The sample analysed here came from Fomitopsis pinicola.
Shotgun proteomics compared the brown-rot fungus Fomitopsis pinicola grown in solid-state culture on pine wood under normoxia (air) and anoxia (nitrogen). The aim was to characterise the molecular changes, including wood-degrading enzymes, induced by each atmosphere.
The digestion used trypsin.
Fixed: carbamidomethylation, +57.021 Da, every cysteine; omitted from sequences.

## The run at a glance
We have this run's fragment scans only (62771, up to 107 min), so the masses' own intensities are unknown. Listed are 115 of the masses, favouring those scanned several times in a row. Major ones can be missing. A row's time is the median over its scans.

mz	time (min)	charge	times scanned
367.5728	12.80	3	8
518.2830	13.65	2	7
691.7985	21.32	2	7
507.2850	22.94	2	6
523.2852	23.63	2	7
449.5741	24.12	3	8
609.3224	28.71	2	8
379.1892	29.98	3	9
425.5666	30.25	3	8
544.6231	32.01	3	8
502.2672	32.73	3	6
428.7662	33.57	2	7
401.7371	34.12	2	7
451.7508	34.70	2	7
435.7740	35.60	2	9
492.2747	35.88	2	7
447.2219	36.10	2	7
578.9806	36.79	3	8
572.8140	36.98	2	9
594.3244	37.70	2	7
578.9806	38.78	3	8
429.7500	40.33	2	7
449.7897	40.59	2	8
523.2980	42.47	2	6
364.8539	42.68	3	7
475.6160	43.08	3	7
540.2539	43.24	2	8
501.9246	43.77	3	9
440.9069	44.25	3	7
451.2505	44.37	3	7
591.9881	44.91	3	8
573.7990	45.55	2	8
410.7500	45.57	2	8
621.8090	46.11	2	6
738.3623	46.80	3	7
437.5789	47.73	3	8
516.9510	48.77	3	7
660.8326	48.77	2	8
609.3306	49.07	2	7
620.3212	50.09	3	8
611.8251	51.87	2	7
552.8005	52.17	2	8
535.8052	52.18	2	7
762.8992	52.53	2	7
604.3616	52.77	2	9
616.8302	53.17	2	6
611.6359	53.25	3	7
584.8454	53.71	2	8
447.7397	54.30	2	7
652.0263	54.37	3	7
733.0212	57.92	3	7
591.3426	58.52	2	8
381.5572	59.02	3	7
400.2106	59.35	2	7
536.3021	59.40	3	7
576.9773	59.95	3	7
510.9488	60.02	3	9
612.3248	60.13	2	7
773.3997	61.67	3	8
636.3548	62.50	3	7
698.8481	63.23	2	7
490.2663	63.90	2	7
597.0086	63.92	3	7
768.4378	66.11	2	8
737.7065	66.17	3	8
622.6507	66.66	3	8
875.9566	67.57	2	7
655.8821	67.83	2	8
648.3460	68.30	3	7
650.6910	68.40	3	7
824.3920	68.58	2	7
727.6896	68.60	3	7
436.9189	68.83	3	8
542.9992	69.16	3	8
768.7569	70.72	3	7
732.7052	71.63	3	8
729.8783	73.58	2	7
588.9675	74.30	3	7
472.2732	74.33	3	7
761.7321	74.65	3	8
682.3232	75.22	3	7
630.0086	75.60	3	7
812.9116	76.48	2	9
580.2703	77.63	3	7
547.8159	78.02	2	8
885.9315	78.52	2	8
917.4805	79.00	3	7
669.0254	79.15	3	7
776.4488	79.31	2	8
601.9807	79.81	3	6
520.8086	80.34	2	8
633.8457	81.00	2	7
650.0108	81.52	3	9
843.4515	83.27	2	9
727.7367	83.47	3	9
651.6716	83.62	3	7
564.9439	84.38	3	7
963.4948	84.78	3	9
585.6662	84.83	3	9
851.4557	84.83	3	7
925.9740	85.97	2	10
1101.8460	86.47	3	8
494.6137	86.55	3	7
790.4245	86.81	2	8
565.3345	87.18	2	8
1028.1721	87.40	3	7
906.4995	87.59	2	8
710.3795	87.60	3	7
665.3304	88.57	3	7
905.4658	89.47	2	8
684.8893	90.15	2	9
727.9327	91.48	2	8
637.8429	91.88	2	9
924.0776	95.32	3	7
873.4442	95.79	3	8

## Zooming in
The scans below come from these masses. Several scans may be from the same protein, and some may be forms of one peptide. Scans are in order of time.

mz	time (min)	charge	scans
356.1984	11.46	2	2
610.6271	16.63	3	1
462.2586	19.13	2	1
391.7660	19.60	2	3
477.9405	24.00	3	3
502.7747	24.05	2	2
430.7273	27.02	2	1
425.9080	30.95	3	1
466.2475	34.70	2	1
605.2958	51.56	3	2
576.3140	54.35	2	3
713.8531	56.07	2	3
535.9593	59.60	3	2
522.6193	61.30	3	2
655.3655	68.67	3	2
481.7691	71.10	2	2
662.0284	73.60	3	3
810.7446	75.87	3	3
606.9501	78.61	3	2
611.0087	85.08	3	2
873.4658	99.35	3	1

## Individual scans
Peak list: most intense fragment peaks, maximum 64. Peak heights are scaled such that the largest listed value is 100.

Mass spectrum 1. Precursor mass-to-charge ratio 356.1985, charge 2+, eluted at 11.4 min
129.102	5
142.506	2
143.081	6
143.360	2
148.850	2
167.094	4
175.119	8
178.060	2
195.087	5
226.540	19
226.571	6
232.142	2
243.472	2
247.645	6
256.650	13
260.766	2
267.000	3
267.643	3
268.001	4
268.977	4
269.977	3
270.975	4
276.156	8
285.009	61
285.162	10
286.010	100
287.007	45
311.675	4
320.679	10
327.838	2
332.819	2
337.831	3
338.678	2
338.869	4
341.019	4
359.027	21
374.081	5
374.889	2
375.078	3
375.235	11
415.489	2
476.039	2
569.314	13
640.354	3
Candidates, best first:
* AAGHTVR: 75%
Protein: TauD/TfdA-like domain-containing protein (FOMPIDRAFT_1059637, S8FU14, Fomitopsis schrenkii), if the peptide is right
Peak identities: y5+ at 569.314 | y4++ at 256.650 | y3+ at 375.235 | y6++ at 320.679 | y5++ at 285.162 | y1+ at 175.119 | y5-H2O++ at 276.156 | y4-H2O++ at 247.645 | b2+ at 143.081 | y6-H2O++ at 311.675 | y6+ at 640.354

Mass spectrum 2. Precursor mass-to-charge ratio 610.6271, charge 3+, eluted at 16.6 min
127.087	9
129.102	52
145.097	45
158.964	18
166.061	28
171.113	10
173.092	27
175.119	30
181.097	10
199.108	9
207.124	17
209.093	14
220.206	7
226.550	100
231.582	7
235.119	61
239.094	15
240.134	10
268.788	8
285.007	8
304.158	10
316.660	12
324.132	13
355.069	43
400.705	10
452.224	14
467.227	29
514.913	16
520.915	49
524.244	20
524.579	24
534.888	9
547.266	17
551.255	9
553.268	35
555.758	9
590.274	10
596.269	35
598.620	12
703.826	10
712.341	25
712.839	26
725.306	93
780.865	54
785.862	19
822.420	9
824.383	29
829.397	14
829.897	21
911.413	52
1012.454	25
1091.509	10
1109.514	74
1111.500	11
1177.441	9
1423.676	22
Candidates, best first:
* ATPHGEKPTSVEEYER: 99%
Protein: TauD/TfdA-like domain-containing protein (FOMPIDRAFT_1059637, S8FU14, Fomitopsis schrenkii)
Peak identities: y5+ at 725.306 | y9+ at 1109.514 | int. PH at 235.119 | y13++ at 780.865 | y7+ at 911.413 | y13+++ at 520.915 | a2+ at 145.097 | y4+ at 596.269 | y14+++ at 553.268 | y1+ at 175.119 | y3+ at 467.227 | y6+ at 824.383 | b2+ at 173.092 | y12++ isotope at 712.839 | y8+ at 1012.454 | y12++ at 712.341 | y12+ at 1423.676 | y14++ isotope at 829.897 | int. PH-CO at 207.124 | int. HGEK at 452.224 | y14++ at 829.397 | int. HGE at 324.132 | int. TP-H2O at 181.097 | y9-H2O+ at 1091.509 | y12-NH3++ at 703.826 | int. TP-CO at 171.113 | b8-H2O++ at 400.705 | int. TP at 199.108

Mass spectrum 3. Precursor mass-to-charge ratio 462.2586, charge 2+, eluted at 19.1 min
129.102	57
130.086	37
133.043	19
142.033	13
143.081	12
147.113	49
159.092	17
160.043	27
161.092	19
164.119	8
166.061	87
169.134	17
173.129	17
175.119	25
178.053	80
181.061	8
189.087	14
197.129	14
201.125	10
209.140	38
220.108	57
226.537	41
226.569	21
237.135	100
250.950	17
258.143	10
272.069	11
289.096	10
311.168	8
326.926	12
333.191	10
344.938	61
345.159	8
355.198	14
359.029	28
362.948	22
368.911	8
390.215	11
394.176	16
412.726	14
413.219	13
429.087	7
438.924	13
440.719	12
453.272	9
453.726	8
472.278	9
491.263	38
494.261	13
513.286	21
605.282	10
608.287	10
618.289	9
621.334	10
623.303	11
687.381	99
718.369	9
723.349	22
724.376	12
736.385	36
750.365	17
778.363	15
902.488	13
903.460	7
Candidates, best first:
* VHPVTGWK: 99%
Protein: TauD/TfdA-like domain-containing protein (FOMPIDRAFT_1059637, S8FU14, Fomitopsis schrenkii)
Peak identities: b2+ at 237.135 | y6+ at 687.381 | y1-H2O+ at 129.102 | y1+ at 147.113 | a2+ at 209.140 | y4+ at 491.263 | y1-NH3+ at 130.086 | W immonium at 159.092 | int. PVTG at 355.198 | y7++ at 412.726 | y3+ at 390.215 | int. VTG at 258.143 | y2+ at 333.191 | int. TGW at 345.159

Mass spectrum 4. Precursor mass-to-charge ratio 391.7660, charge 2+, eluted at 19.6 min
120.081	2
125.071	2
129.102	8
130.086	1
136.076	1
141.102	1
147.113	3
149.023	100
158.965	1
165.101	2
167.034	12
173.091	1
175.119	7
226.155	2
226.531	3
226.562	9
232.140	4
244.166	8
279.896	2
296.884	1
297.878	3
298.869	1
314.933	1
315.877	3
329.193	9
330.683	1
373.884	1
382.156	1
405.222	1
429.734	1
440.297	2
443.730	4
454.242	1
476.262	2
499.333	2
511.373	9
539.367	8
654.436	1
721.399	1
Candidates, best first:
* RILGVPK: 45%
Protein: TauD/TfdA-like domain-containing protein (FOMPIDRAFT_1059637, S8FU14, Fomitopsis schrenkii), if the peptide is right
Peak identities: a5+ at 511.373 | y2+ at 244.166 | y1-H2O+ at 129.102 | b5+ at 539.367 | y1+ at 147.113 | b4+ at 440.297 | y2-H2O+ at 226.155 | y1-NH3+ at 130.086

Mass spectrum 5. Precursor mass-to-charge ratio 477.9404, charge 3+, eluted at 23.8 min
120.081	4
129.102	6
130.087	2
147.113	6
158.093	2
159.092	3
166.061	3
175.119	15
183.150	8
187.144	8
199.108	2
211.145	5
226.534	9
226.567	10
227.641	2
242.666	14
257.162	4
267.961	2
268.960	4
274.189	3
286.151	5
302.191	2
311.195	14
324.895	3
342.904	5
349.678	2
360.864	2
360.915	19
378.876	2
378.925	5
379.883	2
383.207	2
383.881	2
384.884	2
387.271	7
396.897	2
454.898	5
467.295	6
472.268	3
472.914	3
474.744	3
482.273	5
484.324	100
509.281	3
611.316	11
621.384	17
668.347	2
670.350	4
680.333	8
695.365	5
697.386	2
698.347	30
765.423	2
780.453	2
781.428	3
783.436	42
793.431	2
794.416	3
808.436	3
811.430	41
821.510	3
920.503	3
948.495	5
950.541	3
Candidates, best first:
* REPVESIHPIVR: 99%
Protein: TauD/TfdA-like domain-containing protein (FOMPIDRAFT_1059637, S8FU14, Fomitopsis schrenkii)
Peak identities: y4+ at 484.324 | a7+ at 783.436 | b7+ at 811.430 | b6+ at 698.347 | y5+ at 621.384 | y1+ at 175.119 | y4++ at 242.666 | y5++ at 311.195 | b5+ at 611.316 | b6-H2O+ at 680.333 | int. PI-CO at 183.150 | y3+ at 387.271 | y4-NH3+ at 467.295 | int. PI at 211.145 | b8+ at 948.495 | b4+ at 482.273 | b2+ at 286.151 | a6+ at 670.350 | y2-NH3+ at 257.162 | b8++ at 474.744 | y2+ at 274.189 | y8+ at 950.541 | precursor-NH3+++ at 472.268 | b3+ at 383.207 | y1-NH3+ at 158.093 | b6++ at 349.678

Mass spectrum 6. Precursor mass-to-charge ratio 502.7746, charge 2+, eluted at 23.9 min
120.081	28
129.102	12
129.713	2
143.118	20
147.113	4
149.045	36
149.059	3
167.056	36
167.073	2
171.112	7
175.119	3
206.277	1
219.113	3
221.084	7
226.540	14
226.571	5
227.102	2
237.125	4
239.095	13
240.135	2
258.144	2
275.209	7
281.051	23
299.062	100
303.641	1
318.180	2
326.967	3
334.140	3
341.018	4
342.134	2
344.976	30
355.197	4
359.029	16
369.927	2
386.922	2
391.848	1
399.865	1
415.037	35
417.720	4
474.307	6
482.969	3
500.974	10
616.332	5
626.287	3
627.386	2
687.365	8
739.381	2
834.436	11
Candidates, best first:
* GLFADPEKK: 99%
Protein: TauD/TfdA-like domain-containing protein (FOMPIDRAFT_1059637, S8FU14, Fomitopsis schrenkii)
Peak identities: F immonium at 120.081 | a2+ at 143.118 | y1-H2O+ at 129.102 | y7+ at 834.436 | y6+ at 687.365 | b2+ at 171.112 | y2+ at 275.209 | y5+ at 616.332 | y1+ at 147.113 | y7++ at 417.720 | b3+ at 318.180

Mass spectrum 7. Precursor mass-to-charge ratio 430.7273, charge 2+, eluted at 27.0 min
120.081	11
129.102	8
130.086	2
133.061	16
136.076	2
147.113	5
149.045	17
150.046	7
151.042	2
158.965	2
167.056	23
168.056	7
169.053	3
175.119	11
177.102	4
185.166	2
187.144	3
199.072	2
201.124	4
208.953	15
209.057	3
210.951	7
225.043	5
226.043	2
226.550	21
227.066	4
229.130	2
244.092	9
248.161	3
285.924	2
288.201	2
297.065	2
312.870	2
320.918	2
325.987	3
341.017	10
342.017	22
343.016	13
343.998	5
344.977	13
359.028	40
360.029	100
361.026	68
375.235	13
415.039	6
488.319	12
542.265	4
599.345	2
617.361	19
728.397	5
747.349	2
Candidates, best first:
* DQEISIR: 90%
Protein: TauD/TfdA-like domain-containing protein (FOMPIDRAFT_1059637, S8FU14, Fomitopsis schrenkii)
Peak identities: y5+ at 617.361 | y3+ at 375.235 | y4+ at 488.319 | y1+ at 175.119 | b2+ at 244.092 | y6-NH3+ at 728.397 | b2-NH3+ at 227.066 | y2+ at 288.201 | y5-H2O+ at 599.345

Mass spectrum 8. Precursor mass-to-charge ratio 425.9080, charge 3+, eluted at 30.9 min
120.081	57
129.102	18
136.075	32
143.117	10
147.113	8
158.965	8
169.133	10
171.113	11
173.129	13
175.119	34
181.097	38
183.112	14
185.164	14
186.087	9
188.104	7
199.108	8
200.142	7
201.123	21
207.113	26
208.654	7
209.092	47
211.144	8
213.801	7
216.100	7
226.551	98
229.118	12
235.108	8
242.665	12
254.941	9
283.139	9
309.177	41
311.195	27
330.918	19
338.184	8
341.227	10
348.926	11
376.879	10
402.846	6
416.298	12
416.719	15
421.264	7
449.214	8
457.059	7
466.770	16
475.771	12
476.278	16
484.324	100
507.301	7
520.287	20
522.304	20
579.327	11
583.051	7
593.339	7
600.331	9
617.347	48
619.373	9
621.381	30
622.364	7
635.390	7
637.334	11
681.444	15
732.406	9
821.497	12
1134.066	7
Compared with scan 5, the neutral mass is about 156.10 Da lighter. Shared peaks include scan 5's y1+, y4+, y4++, y5+ and y5++.
Candidates, best first:
* EPVESIHPIVR: 65%
Protein: TauD/TfdA-like domain-containing protein (FOMPIDRAFT_1059637, S8FU14, Fomitopsis schrenkii), if the peptide is right
Peak identities: y4+ at 484.324 | b2-H2O+ at 209.092 | y1+ at 175.119 | y5+ at 621.381 | y5++ at 311.195 | y8-H2O++ at 466.770 | y7+ at 821.497 | y8++ at 475.771 | y4++ at 242.665 | a2+ at 199.108 | int. SIH at 338.184

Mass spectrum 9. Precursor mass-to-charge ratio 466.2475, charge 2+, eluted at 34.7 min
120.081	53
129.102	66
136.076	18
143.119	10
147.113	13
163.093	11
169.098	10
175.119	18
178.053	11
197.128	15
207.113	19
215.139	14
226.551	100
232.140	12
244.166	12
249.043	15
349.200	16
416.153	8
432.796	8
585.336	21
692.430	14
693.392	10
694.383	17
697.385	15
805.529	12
Candidates, best first: no reliable match

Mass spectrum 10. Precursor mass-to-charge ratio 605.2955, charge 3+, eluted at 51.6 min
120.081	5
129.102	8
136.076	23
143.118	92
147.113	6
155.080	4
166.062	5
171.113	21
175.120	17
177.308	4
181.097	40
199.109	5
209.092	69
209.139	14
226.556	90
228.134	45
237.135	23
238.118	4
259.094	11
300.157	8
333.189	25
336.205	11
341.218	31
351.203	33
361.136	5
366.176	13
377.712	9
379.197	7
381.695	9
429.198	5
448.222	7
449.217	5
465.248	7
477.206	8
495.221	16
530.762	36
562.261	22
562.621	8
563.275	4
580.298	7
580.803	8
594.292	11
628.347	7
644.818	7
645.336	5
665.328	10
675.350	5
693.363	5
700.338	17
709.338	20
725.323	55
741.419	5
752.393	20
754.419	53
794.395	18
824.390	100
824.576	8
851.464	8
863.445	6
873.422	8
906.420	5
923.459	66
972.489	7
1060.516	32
Candidates, best first:
* EPGLEEVHVVYNDASR: 99%
Protein: TauD/TfdA-like domain-containing protein (FOMPIDRAFT_1059637, S8FU14, Fomitopsis schrenkii)
Peak identities: y7+ at 824.390 | int. GL-CO at 143.118 | b2-H2O+ at 209.092 | y8+ at 923.459 | y6+ at 725.323 | y9++ at 530.762 | y9+ at 1060.516 | y3+ at 333.189 | int. VH at 237.135 | Y immonium at 136.076 | y5+ at 562.261 | int. GL at 171.113 | y12++ at 709.338 | y14++ at 794.395 | y1+ at 175.120 | y12-H2O++ at 700.338 | int. EEVH at 495.221 | int. VH-CO at 209.139 | int. EVH at 366.176 | int. EE at 259.094 | int. VHV at 336.205 | int. GLE at 300.157 | y10++ isotope at 580.803 | int. EVHV at 465.248 | y4+ at 448.222 | y10++ at 580.298 | b9-H2O+ at 972.489 | b4-H2O+ at 379.197 | y11++ at 644.818 | int. GLEE at 429.198 | a2+ at 199.109 | int. PG at 155.080

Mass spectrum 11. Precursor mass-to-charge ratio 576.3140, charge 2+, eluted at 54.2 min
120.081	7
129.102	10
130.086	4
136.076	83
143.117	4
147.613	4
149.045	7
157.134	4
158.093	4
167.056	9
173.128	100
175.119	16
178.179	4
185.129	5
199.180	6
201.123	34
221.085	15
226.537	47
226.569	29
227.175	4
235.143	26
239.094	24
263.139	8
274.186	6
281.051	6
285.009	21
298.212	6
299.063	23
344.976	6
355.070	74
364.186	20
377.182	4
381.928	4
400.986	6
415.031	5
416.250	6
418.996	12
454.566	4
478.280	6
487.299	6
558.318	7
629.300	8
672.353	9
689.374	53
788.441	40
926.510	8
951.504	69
Candidates, best first:
* SIYVNPGFVR: 99%
Protein: TauD/TfdA-like domain-containing protein (FOMPIDRAFT_1059637, S8FU14, Fomitopsis schrenkii)
Peak identities: a2+ at 173.128 | Y immonium at 136.076 | y8+ at 951.504 | y6+ at 689.374 | y7+ at 788.441 | b2+ at 201.123 | int. YV-CO at 235.143 | b3+ at 364.186 | y1+ at 175.119 | int. YV at 263.139 | F immonium at 120.081 | y4+ at 478.280 | y2+ at 274.186 | int. YVN at 377.182 | y1-NH3+ at 158.093

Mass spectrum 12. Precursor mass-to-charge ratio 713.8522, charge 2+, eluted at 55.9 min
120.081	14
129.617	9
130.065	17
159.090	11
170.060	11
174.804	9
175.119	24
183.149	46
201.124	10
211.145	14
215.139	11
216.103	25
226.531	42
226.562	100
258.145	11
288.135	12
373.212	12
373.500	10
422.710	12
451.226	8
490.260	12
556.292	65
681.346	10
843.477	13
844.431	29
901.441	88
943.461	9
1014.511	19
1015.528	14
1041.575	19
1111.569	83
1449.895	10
Candidates, best first:
* WEPLGPQEVTDR: 99%
Protein: TauD/TfdA-like domain-containing protein (FOMPIDRAFT_1059637, S8FU14, Fomitopsis schrenkii)
Peak identities: y8+ at 901.441 | y10+ at 1111.569 | y10++ at 556.292 | int. PL-CO at 183.149 | y7+ at 844.431 | y1+ at 175.119 | y9+ at 1014.511 | int. PL at 211.145 | a2+ at 288.135 | y4+ at 490.260 | y7++ at 422.710 | W immonium at 159.090 | int. VT at 201.124 | y8++ at 451.226

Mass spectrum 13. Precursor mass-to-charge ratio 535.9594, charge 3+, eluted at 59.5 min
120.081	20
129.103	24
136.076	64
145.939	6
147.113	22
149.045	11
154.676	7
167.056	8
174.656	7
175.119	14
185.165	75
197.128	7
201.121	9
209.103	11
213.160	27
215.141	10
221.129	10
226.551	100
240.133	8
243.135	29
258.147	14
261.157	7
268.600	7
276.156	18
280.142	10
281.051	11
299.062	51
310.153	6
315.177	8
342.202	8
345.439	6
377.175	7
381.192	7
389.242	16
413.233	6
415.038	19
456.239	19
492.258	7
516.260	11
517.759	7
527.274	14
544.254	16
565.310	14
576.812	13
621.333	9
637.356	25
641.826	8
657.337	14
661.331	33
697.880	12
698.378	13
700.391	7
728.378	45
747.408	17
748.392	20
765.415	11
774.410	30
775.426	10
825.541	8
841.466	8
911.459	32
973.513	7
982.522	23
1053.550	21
Candidates, best first:
* YTAHALALQTFIEK: 99%
Protein: Protein transport protein SEC31 (DAEQUDRAFT_752055, A0A165N7Q2, Daedalea quercina)
Peak identities: Y immonium at 136.076 | b7+ at 728.378 | y5+ at 637.356 | y1-H2O+ at 129.103 | y1+ at 147.113 | b10-NH3+ at 1053.550 | F immonium at 120.081 | y6-NH3+ at 748.392 | y2+ at 276.156 | y6-H2O+ at 747.408 | b5+ at 544.254 | y3+ at 389.242 | b6+ at 657.337 | y2-H2O+ at 258.147 | b10-NH3++ at 527.274 | y6+ at 765.415 | a5+ at 516.260 | int. AHA at 280.142 | b8+ at 841.466 | int. TAHA at 381.192 | int. TAH at 310.153

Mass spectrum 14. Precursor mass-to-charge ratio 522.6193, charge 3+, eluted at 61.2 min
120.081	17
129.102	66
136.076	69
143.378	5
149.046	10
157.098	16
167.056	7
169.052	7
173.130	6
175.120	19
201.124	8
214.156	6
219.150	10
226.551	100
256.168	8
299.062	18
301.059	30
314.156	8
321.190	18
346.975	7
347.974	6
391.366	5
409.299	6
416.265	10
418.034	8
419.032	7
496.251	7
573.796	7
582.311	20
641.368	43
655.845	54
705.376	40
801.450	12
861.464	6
Candidates, best first:
* GVVFFRDQEISIR: 90%
Protein: TauD/TfdA-like domain-containing protein (FOMPIDRAFT_1059637, S8FU14, Fomitopsis schrenkii)
Peak identities: a2+ at 129.102 | y10++ at 655.845 | y11++ at 705.376 | y9++ at 582.311 | y1+ at 175.120 | F immonium at 120.081 | b2+ at 157.098 | b3+ at 256.168 | y9-NH3++ at 573.796

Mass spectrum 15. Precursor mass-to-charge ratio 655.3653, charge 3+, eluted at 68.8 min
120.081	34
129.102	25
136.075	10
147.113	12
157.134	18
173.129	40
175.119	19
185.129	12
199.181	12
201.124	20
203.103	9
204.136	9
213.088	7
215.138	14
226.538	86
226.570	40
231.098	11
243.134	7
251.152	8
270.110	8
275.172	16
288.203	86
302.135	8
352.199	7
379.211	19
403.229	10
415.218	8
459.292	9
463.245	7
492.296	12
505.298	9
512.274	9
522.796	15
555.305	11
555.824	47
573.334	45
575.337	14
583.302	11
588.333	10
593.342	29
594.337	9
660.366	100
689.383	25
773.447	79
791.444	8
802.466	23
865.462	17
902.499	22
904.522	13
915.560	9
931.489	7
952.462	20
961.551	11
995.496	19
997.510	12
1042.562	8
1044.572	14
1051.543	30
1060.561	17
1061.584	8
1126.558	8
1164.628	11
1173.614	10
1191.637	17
Candidates, best first:
* IQHLTPTLGTEISGIDLR: 99%
Protein: TauD/TfdA-like domain-containing protein (FOMPIDRAFT_1059637, S8FU14, Fomitopsis schrenkii)
Peak identities: y6+ at 660.366 | y2+ at 288.203 | y7+ at 773.447 | y5+ at 573.334 | int. IS-CO at 173.129 | b5+ at 593.342 | y8+ at 902.499 | int. IS at 201.124 | b3+ at 379.211 | y1+ at 175.119 | y10+ at 1060.561 | b11+ at 1191.637 | b10-H2O++ at 522.796 | int. LT at 215.138 | b5-H2O+ at 575.337 | b10-H2O+ at 1044.572 | b8+ at 904.522 | b4+ at 492.296 | b9+ at 961.551 | int. TE at 231.098 | b11-H2O+ at 1173.614 | y3+ at 403.229 | int. TE-CO at 203.103 | b7+ at 791.444 | y10-H2O+ at 1042.562 | int. HL at 251.152 | int. EI at 243.134 | int. HLT at 352.199 | int. TE-H2O at 213.088

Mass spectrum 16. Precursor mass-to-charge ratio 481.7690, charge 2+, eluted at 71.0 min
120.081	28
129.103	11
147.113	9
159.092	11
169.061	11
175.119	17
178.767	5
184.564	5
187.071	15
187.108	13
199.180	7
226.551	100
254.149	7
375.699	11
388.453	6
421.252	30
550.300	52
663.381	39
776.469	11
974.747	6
Candidates, best first:
* EGLLEFVR: 99%
Protein: TauD/TfdA-like domain-containing protein (FOMPIDRAFT_1059637, S8FU14, Fomitopsis schrenkii)
Peak identities: y4+ at 550.300 | y5+ at 663.381 | y3+ at 421.252 | F immonium at 120.081 | y1+ at 175.119 | b2+ at 187.071 | b2-H2O+ at 169.061 | y6+ at 776.469

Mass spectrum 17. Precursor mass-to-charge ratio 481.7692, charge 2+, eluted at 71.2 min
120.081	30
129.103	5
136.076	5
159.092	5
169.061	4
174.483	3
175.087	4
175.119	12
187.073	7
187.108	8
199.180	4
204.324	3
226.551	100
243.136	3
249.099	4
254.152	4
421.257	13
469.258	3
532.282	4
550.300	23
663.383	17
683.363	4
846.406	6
The same precursor as scan 16 and at about the same time. The peaks in common include that scan's b2+, y1+, y3+, y4+ and y5+.
Candidates, best first:
* EGLLEFVR: 99%
Protein: TauD/TfdA-like domain-containing protein (FOMPIDRAFT_1059637, S8FU14, Fomitopsis schrenkii)
Peak identities: F immonium at 120.081 | y4+ at 550.300 | y5+ at 663.383 | y3+ at 421.257 | y1+ at 175.119 | b2+ at 187.073 | b2-H2O+ at 169.061 | int. LE at 243.136

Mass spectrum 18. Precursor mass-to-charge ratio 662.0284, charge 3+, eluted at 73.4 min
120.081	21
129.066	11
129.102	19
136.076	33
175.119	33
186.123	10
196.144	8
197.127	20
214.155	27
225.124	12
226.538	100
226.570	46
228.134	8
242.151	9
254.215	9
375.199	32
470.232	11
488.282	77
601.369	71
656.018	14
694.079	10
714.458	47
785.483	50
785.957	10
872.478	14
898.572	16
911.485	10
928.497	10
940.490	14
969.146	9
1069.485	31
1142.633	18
Candidates, best first:
* QLTDQQKDELALLIAER: 99%
Protein: TauD/TfdA-like domain-containing protein (FOMPIDRAFT_1059637, S8FU14, Fomitopsis schrenkii)
Peak identities: y4+ at 488.282 | y5+ at 601.369 | y7+ at 785.483 | y6+ at 714.458 | y1+ at 175.119 | y3+ at 375.199 | b9-NH3+ at 1069.485 | a2+ at 214.155 | y10+ at 1142.633 | y8+ at 898.572 | precursor-H2O+++ at 656.018 | b2-NH3+ at 225.124 | b8-H2O++ at 470.232 | y16++ at 928.497 | b2+ at 242.151

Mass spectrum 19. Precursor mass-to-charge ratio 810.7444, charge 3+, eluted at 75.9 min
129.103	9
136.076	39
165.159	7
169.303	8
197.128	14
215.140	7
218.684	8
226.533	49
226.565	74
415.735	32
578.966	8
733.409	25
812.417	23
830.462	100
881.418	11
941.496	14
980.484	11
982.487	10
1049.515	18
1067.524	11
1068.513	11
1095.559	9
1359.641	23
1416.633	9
Candidates, best first:
* LELWHSDVSYELQPPSTTSLK: 90%
Protein: TauD/TfdA-like domain-containing protein (FOMPIDRAFT_1059637, S8FU14, Fomitopsis schrenkii)
Peak identities: y8+ at 830.462 | Y immonium at 136.076 | y8++ at 415.735 | y7+ at 733.409 | b9-H2O+ at 1049.515 | y9-NH3+ at 941.496 | b7+ at 881.418 | b9+ at 1067.524 | b8+ at 980.484 | y1-H2O+ at 129.103 | a2+ at 215.140

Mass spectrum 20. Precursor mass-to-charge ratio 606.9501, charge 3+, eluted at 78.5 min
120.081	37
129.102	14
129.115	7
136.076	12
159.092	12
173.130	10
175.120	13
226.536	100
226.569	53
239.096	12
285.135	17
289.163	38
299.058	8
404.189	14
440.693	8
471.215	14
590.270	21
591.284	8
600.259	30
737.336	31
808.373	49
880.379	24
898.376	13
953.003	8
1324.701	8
Candidates, best first:
* FHWEPNSIAFWDNR: 99%
Protein: TauD/TfdA-like domain-containing protein (FOMPIDRAFT_1059637, S8FU14, Fomitopsis schrenkii)
Peak identities: y6+ at 808.373 | y2+ at 289.163 | F immonium at 120.081 | y5+ at 737.336 | b4+ at 600.259 | b7-H2O+ at 880.379 | y4+ at 590.270 | b2+ at 285.135 | y3+ at 404.189 | b3+ at 471.215 | y1+ at 175.120 | b7+ at 898.376 | W immonium at 159.092 | b7-H2O++ at 440.693 | R immonium at 129.115

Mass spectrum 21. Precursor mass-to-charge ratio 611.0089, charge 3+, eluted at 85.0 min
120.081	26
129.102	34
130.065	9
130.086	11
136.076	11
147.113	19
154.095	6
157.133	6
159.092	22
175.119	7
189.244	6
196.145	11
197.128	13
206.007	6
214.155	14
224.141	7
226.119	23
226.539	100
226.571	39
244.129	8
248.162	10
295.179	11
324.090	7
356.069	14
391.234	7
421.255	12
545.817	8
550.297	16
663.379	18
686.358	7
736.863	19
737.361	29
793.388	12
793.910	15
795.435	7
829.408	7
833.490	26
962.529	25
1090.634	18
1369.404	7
Relative to scan 17, the neutral mass is about 868.48 Da heavier. Shared peaks include scan 17's y1+, y3+, y4+ and y5+.
Candidates, best first:
* QLAIWEKEGLLEFVR: 99%
Protein: TauD/TfdA-like domain-containing protein (FOMPIDRAFT_1059637, S8FU14, Fomitopsis schrenkii)
Peak identities: F immonium at 120.081 | y7+ at 833.490 | y8+ at 962.529 | W immonium at 159.092 | y9+ at 1090.634 | y5+ at 663.379 | y4+ at 550.297 | a2+ at 214.155 | y3+ at 421.255 | b3-H2O+ at 295.179 | y9++ at 545.817 | y1+ at 175.119 | b2-H2O+ at 224.141 | y13++ at 795.435

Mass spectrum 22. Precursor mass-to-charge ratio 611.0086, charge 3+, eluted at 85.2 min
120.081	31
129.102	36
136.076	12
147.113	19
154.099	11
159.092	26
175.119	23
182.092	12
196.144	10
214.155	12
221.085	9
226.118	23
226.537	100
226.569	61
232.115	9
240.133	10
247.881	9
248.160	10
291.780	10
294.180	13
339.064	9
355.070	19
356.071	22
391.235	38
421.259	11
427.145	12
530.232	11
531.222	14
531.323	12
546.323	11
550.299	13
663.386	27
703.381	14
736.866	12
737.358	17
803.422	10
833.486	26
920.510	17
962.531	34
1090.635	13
Same precursor as scan 21 and at about the same time. Shared peaks include that scan's y1+, y3+, y4+, y5+, y7+, y8+ and y9+.
Candidates, best first:
* QLAIWEKEGLLEFVR: 99%
Protein: TauD/TfdA-like domain-containing protein (FOMPIDRAFT_1059637, S8FU14, Fomitopsis schrenkii)
Peak identities: y8+ at 962.531 | F immonium at 120.081 | y5+ at 663.386 | y7+ at 833.486 | W immonium at 159.092 | y1+ at 175.119 | y11++ at 703.381 | y4+ at 550.299 | y9+ at 1090.635 | a2+ at 214.155 | y3+ at 421.259

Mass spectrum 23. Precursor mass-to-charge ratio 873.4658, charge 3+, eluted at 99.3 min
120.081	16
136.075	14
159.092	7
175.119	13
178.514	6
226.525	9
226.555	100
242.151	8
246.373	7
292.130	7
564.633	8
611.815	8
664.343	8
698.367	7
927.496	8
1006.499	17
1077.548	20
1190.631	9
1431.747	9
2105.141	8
Candidates, best first:
* AESDAVLQLLFLQIAENVDFQVR: 90%
Protein: TauD/TfdA-like domain-containing protein (FOMPIDRAFT_1059637, S8FU14, Fomitopsis schrenkii)
Peak identities: y9+ at 1077.548 | y8+ at 1006.499 | F immonium at 120.081 | y1+ at 175.119 | y10+ at 1190.631 | y12+ at 1431.747 | y5+ at 664.343 | b9+ at 927.496

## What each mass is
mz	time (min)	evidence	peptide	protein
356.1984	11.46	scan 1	AAGHTVR (uncertain)	TauD/TfdA-like domain-containing protein (S8FU14), if the peptide is right
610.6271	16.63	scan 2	ATPHGEKPTSVEEYER	TauD/TfdA-like domain-containing protein (S8FU14)
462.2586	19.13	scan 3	VHPVTGWK	TauD/TfdA-like domain-containing protein (S8FU14)
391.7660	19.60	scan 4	RILGVPK (only a guess)	TauD/TfdA-like domain-containing protein (S8FU14), if the peptide is right
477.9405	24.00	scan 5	REPVESIHPIVR	TauD/TfdA-like domain-containing protein (S8FU14)
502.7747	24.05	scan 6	GLFADPEKK	TauD/TfdA-like domain-containing protein (S8FU14)
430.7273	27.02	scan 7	DQEISIR	TauD/TfdA-like domain-containing protein (S8FU14)
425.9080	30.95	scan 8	EPVESIHPIVR (uncertain)	TauD/TfdA-like domain-containing protein (S8FU14), if the peptide is right
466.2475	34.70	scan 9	unassigned	-
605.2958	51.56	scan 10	EPGLEEVHVVYNDASR	TauD/TfdA-like domain-containing protein (S8FU14)
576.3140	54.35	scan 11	SIYVNPGFVR	TauD/TfdA-like domain-containing protein (S8FU14)
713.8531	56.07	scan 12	WEPLGPQEVTDR	TauD/TfdA-like domain-containing protein (S8FU14)
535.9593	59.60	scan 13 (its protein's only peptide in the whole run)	YTAHALALQTFIEK	Protein transport protein SEC31 (A0A165N7Q2) (rests on one peptide)
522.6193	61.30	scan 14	GVVFFRDQEISIR	TauD/TfdA-like domain-containing protein (S8FU14)
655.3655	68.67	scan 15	IQHLTPTLGTEISGIDLR	TauD/TfdA-like domain-containing protein (S8FU14)
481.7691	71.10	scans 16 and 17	EGLLEFVR	TauD/TfdA-like domain-containing protein (S8FU14)
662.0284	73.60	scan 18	QLTDQQKDELALLIAER	TauD/TfdA-like domain-containing protein (S8FU14)
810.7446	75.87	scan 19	LELWHSDVSYELQPPSTTSLK	TauD/TfdA-like domain-containing protein (S8FU14)
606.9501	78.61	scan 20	FHWEPNSIAFWDNR	TauD/TfdA-like domain-containing protein (S8FU14)
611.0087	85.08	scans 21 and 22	QLAIWEKEGLLEFVR	TauD/TfdA-like domain-containing protein (S8FU14)
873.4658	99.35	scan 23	AESDAVLQLLFLQIAENVDFQVR	TauD/TfdA-like domain-containing protein (S8FU14)

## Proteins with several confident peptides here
- Scans 2, 3, 5, 6, 7, 10, 11, 12, 14, 15, 16, 17, 18, 19, 20, 21, 22 and 23: 16 peptides of TauD/TfdA-like domain-containing protein (FOMPIDRAFT_1059637, S8FU14, Fomitopsis schrenkii). These scans cover residues 61-81, 90-137, 160-175, 185-205, 261-290, 298-334, 354-369 and 379-393 of its 415 residues. Scans 1, 4 and 8 may belong here too.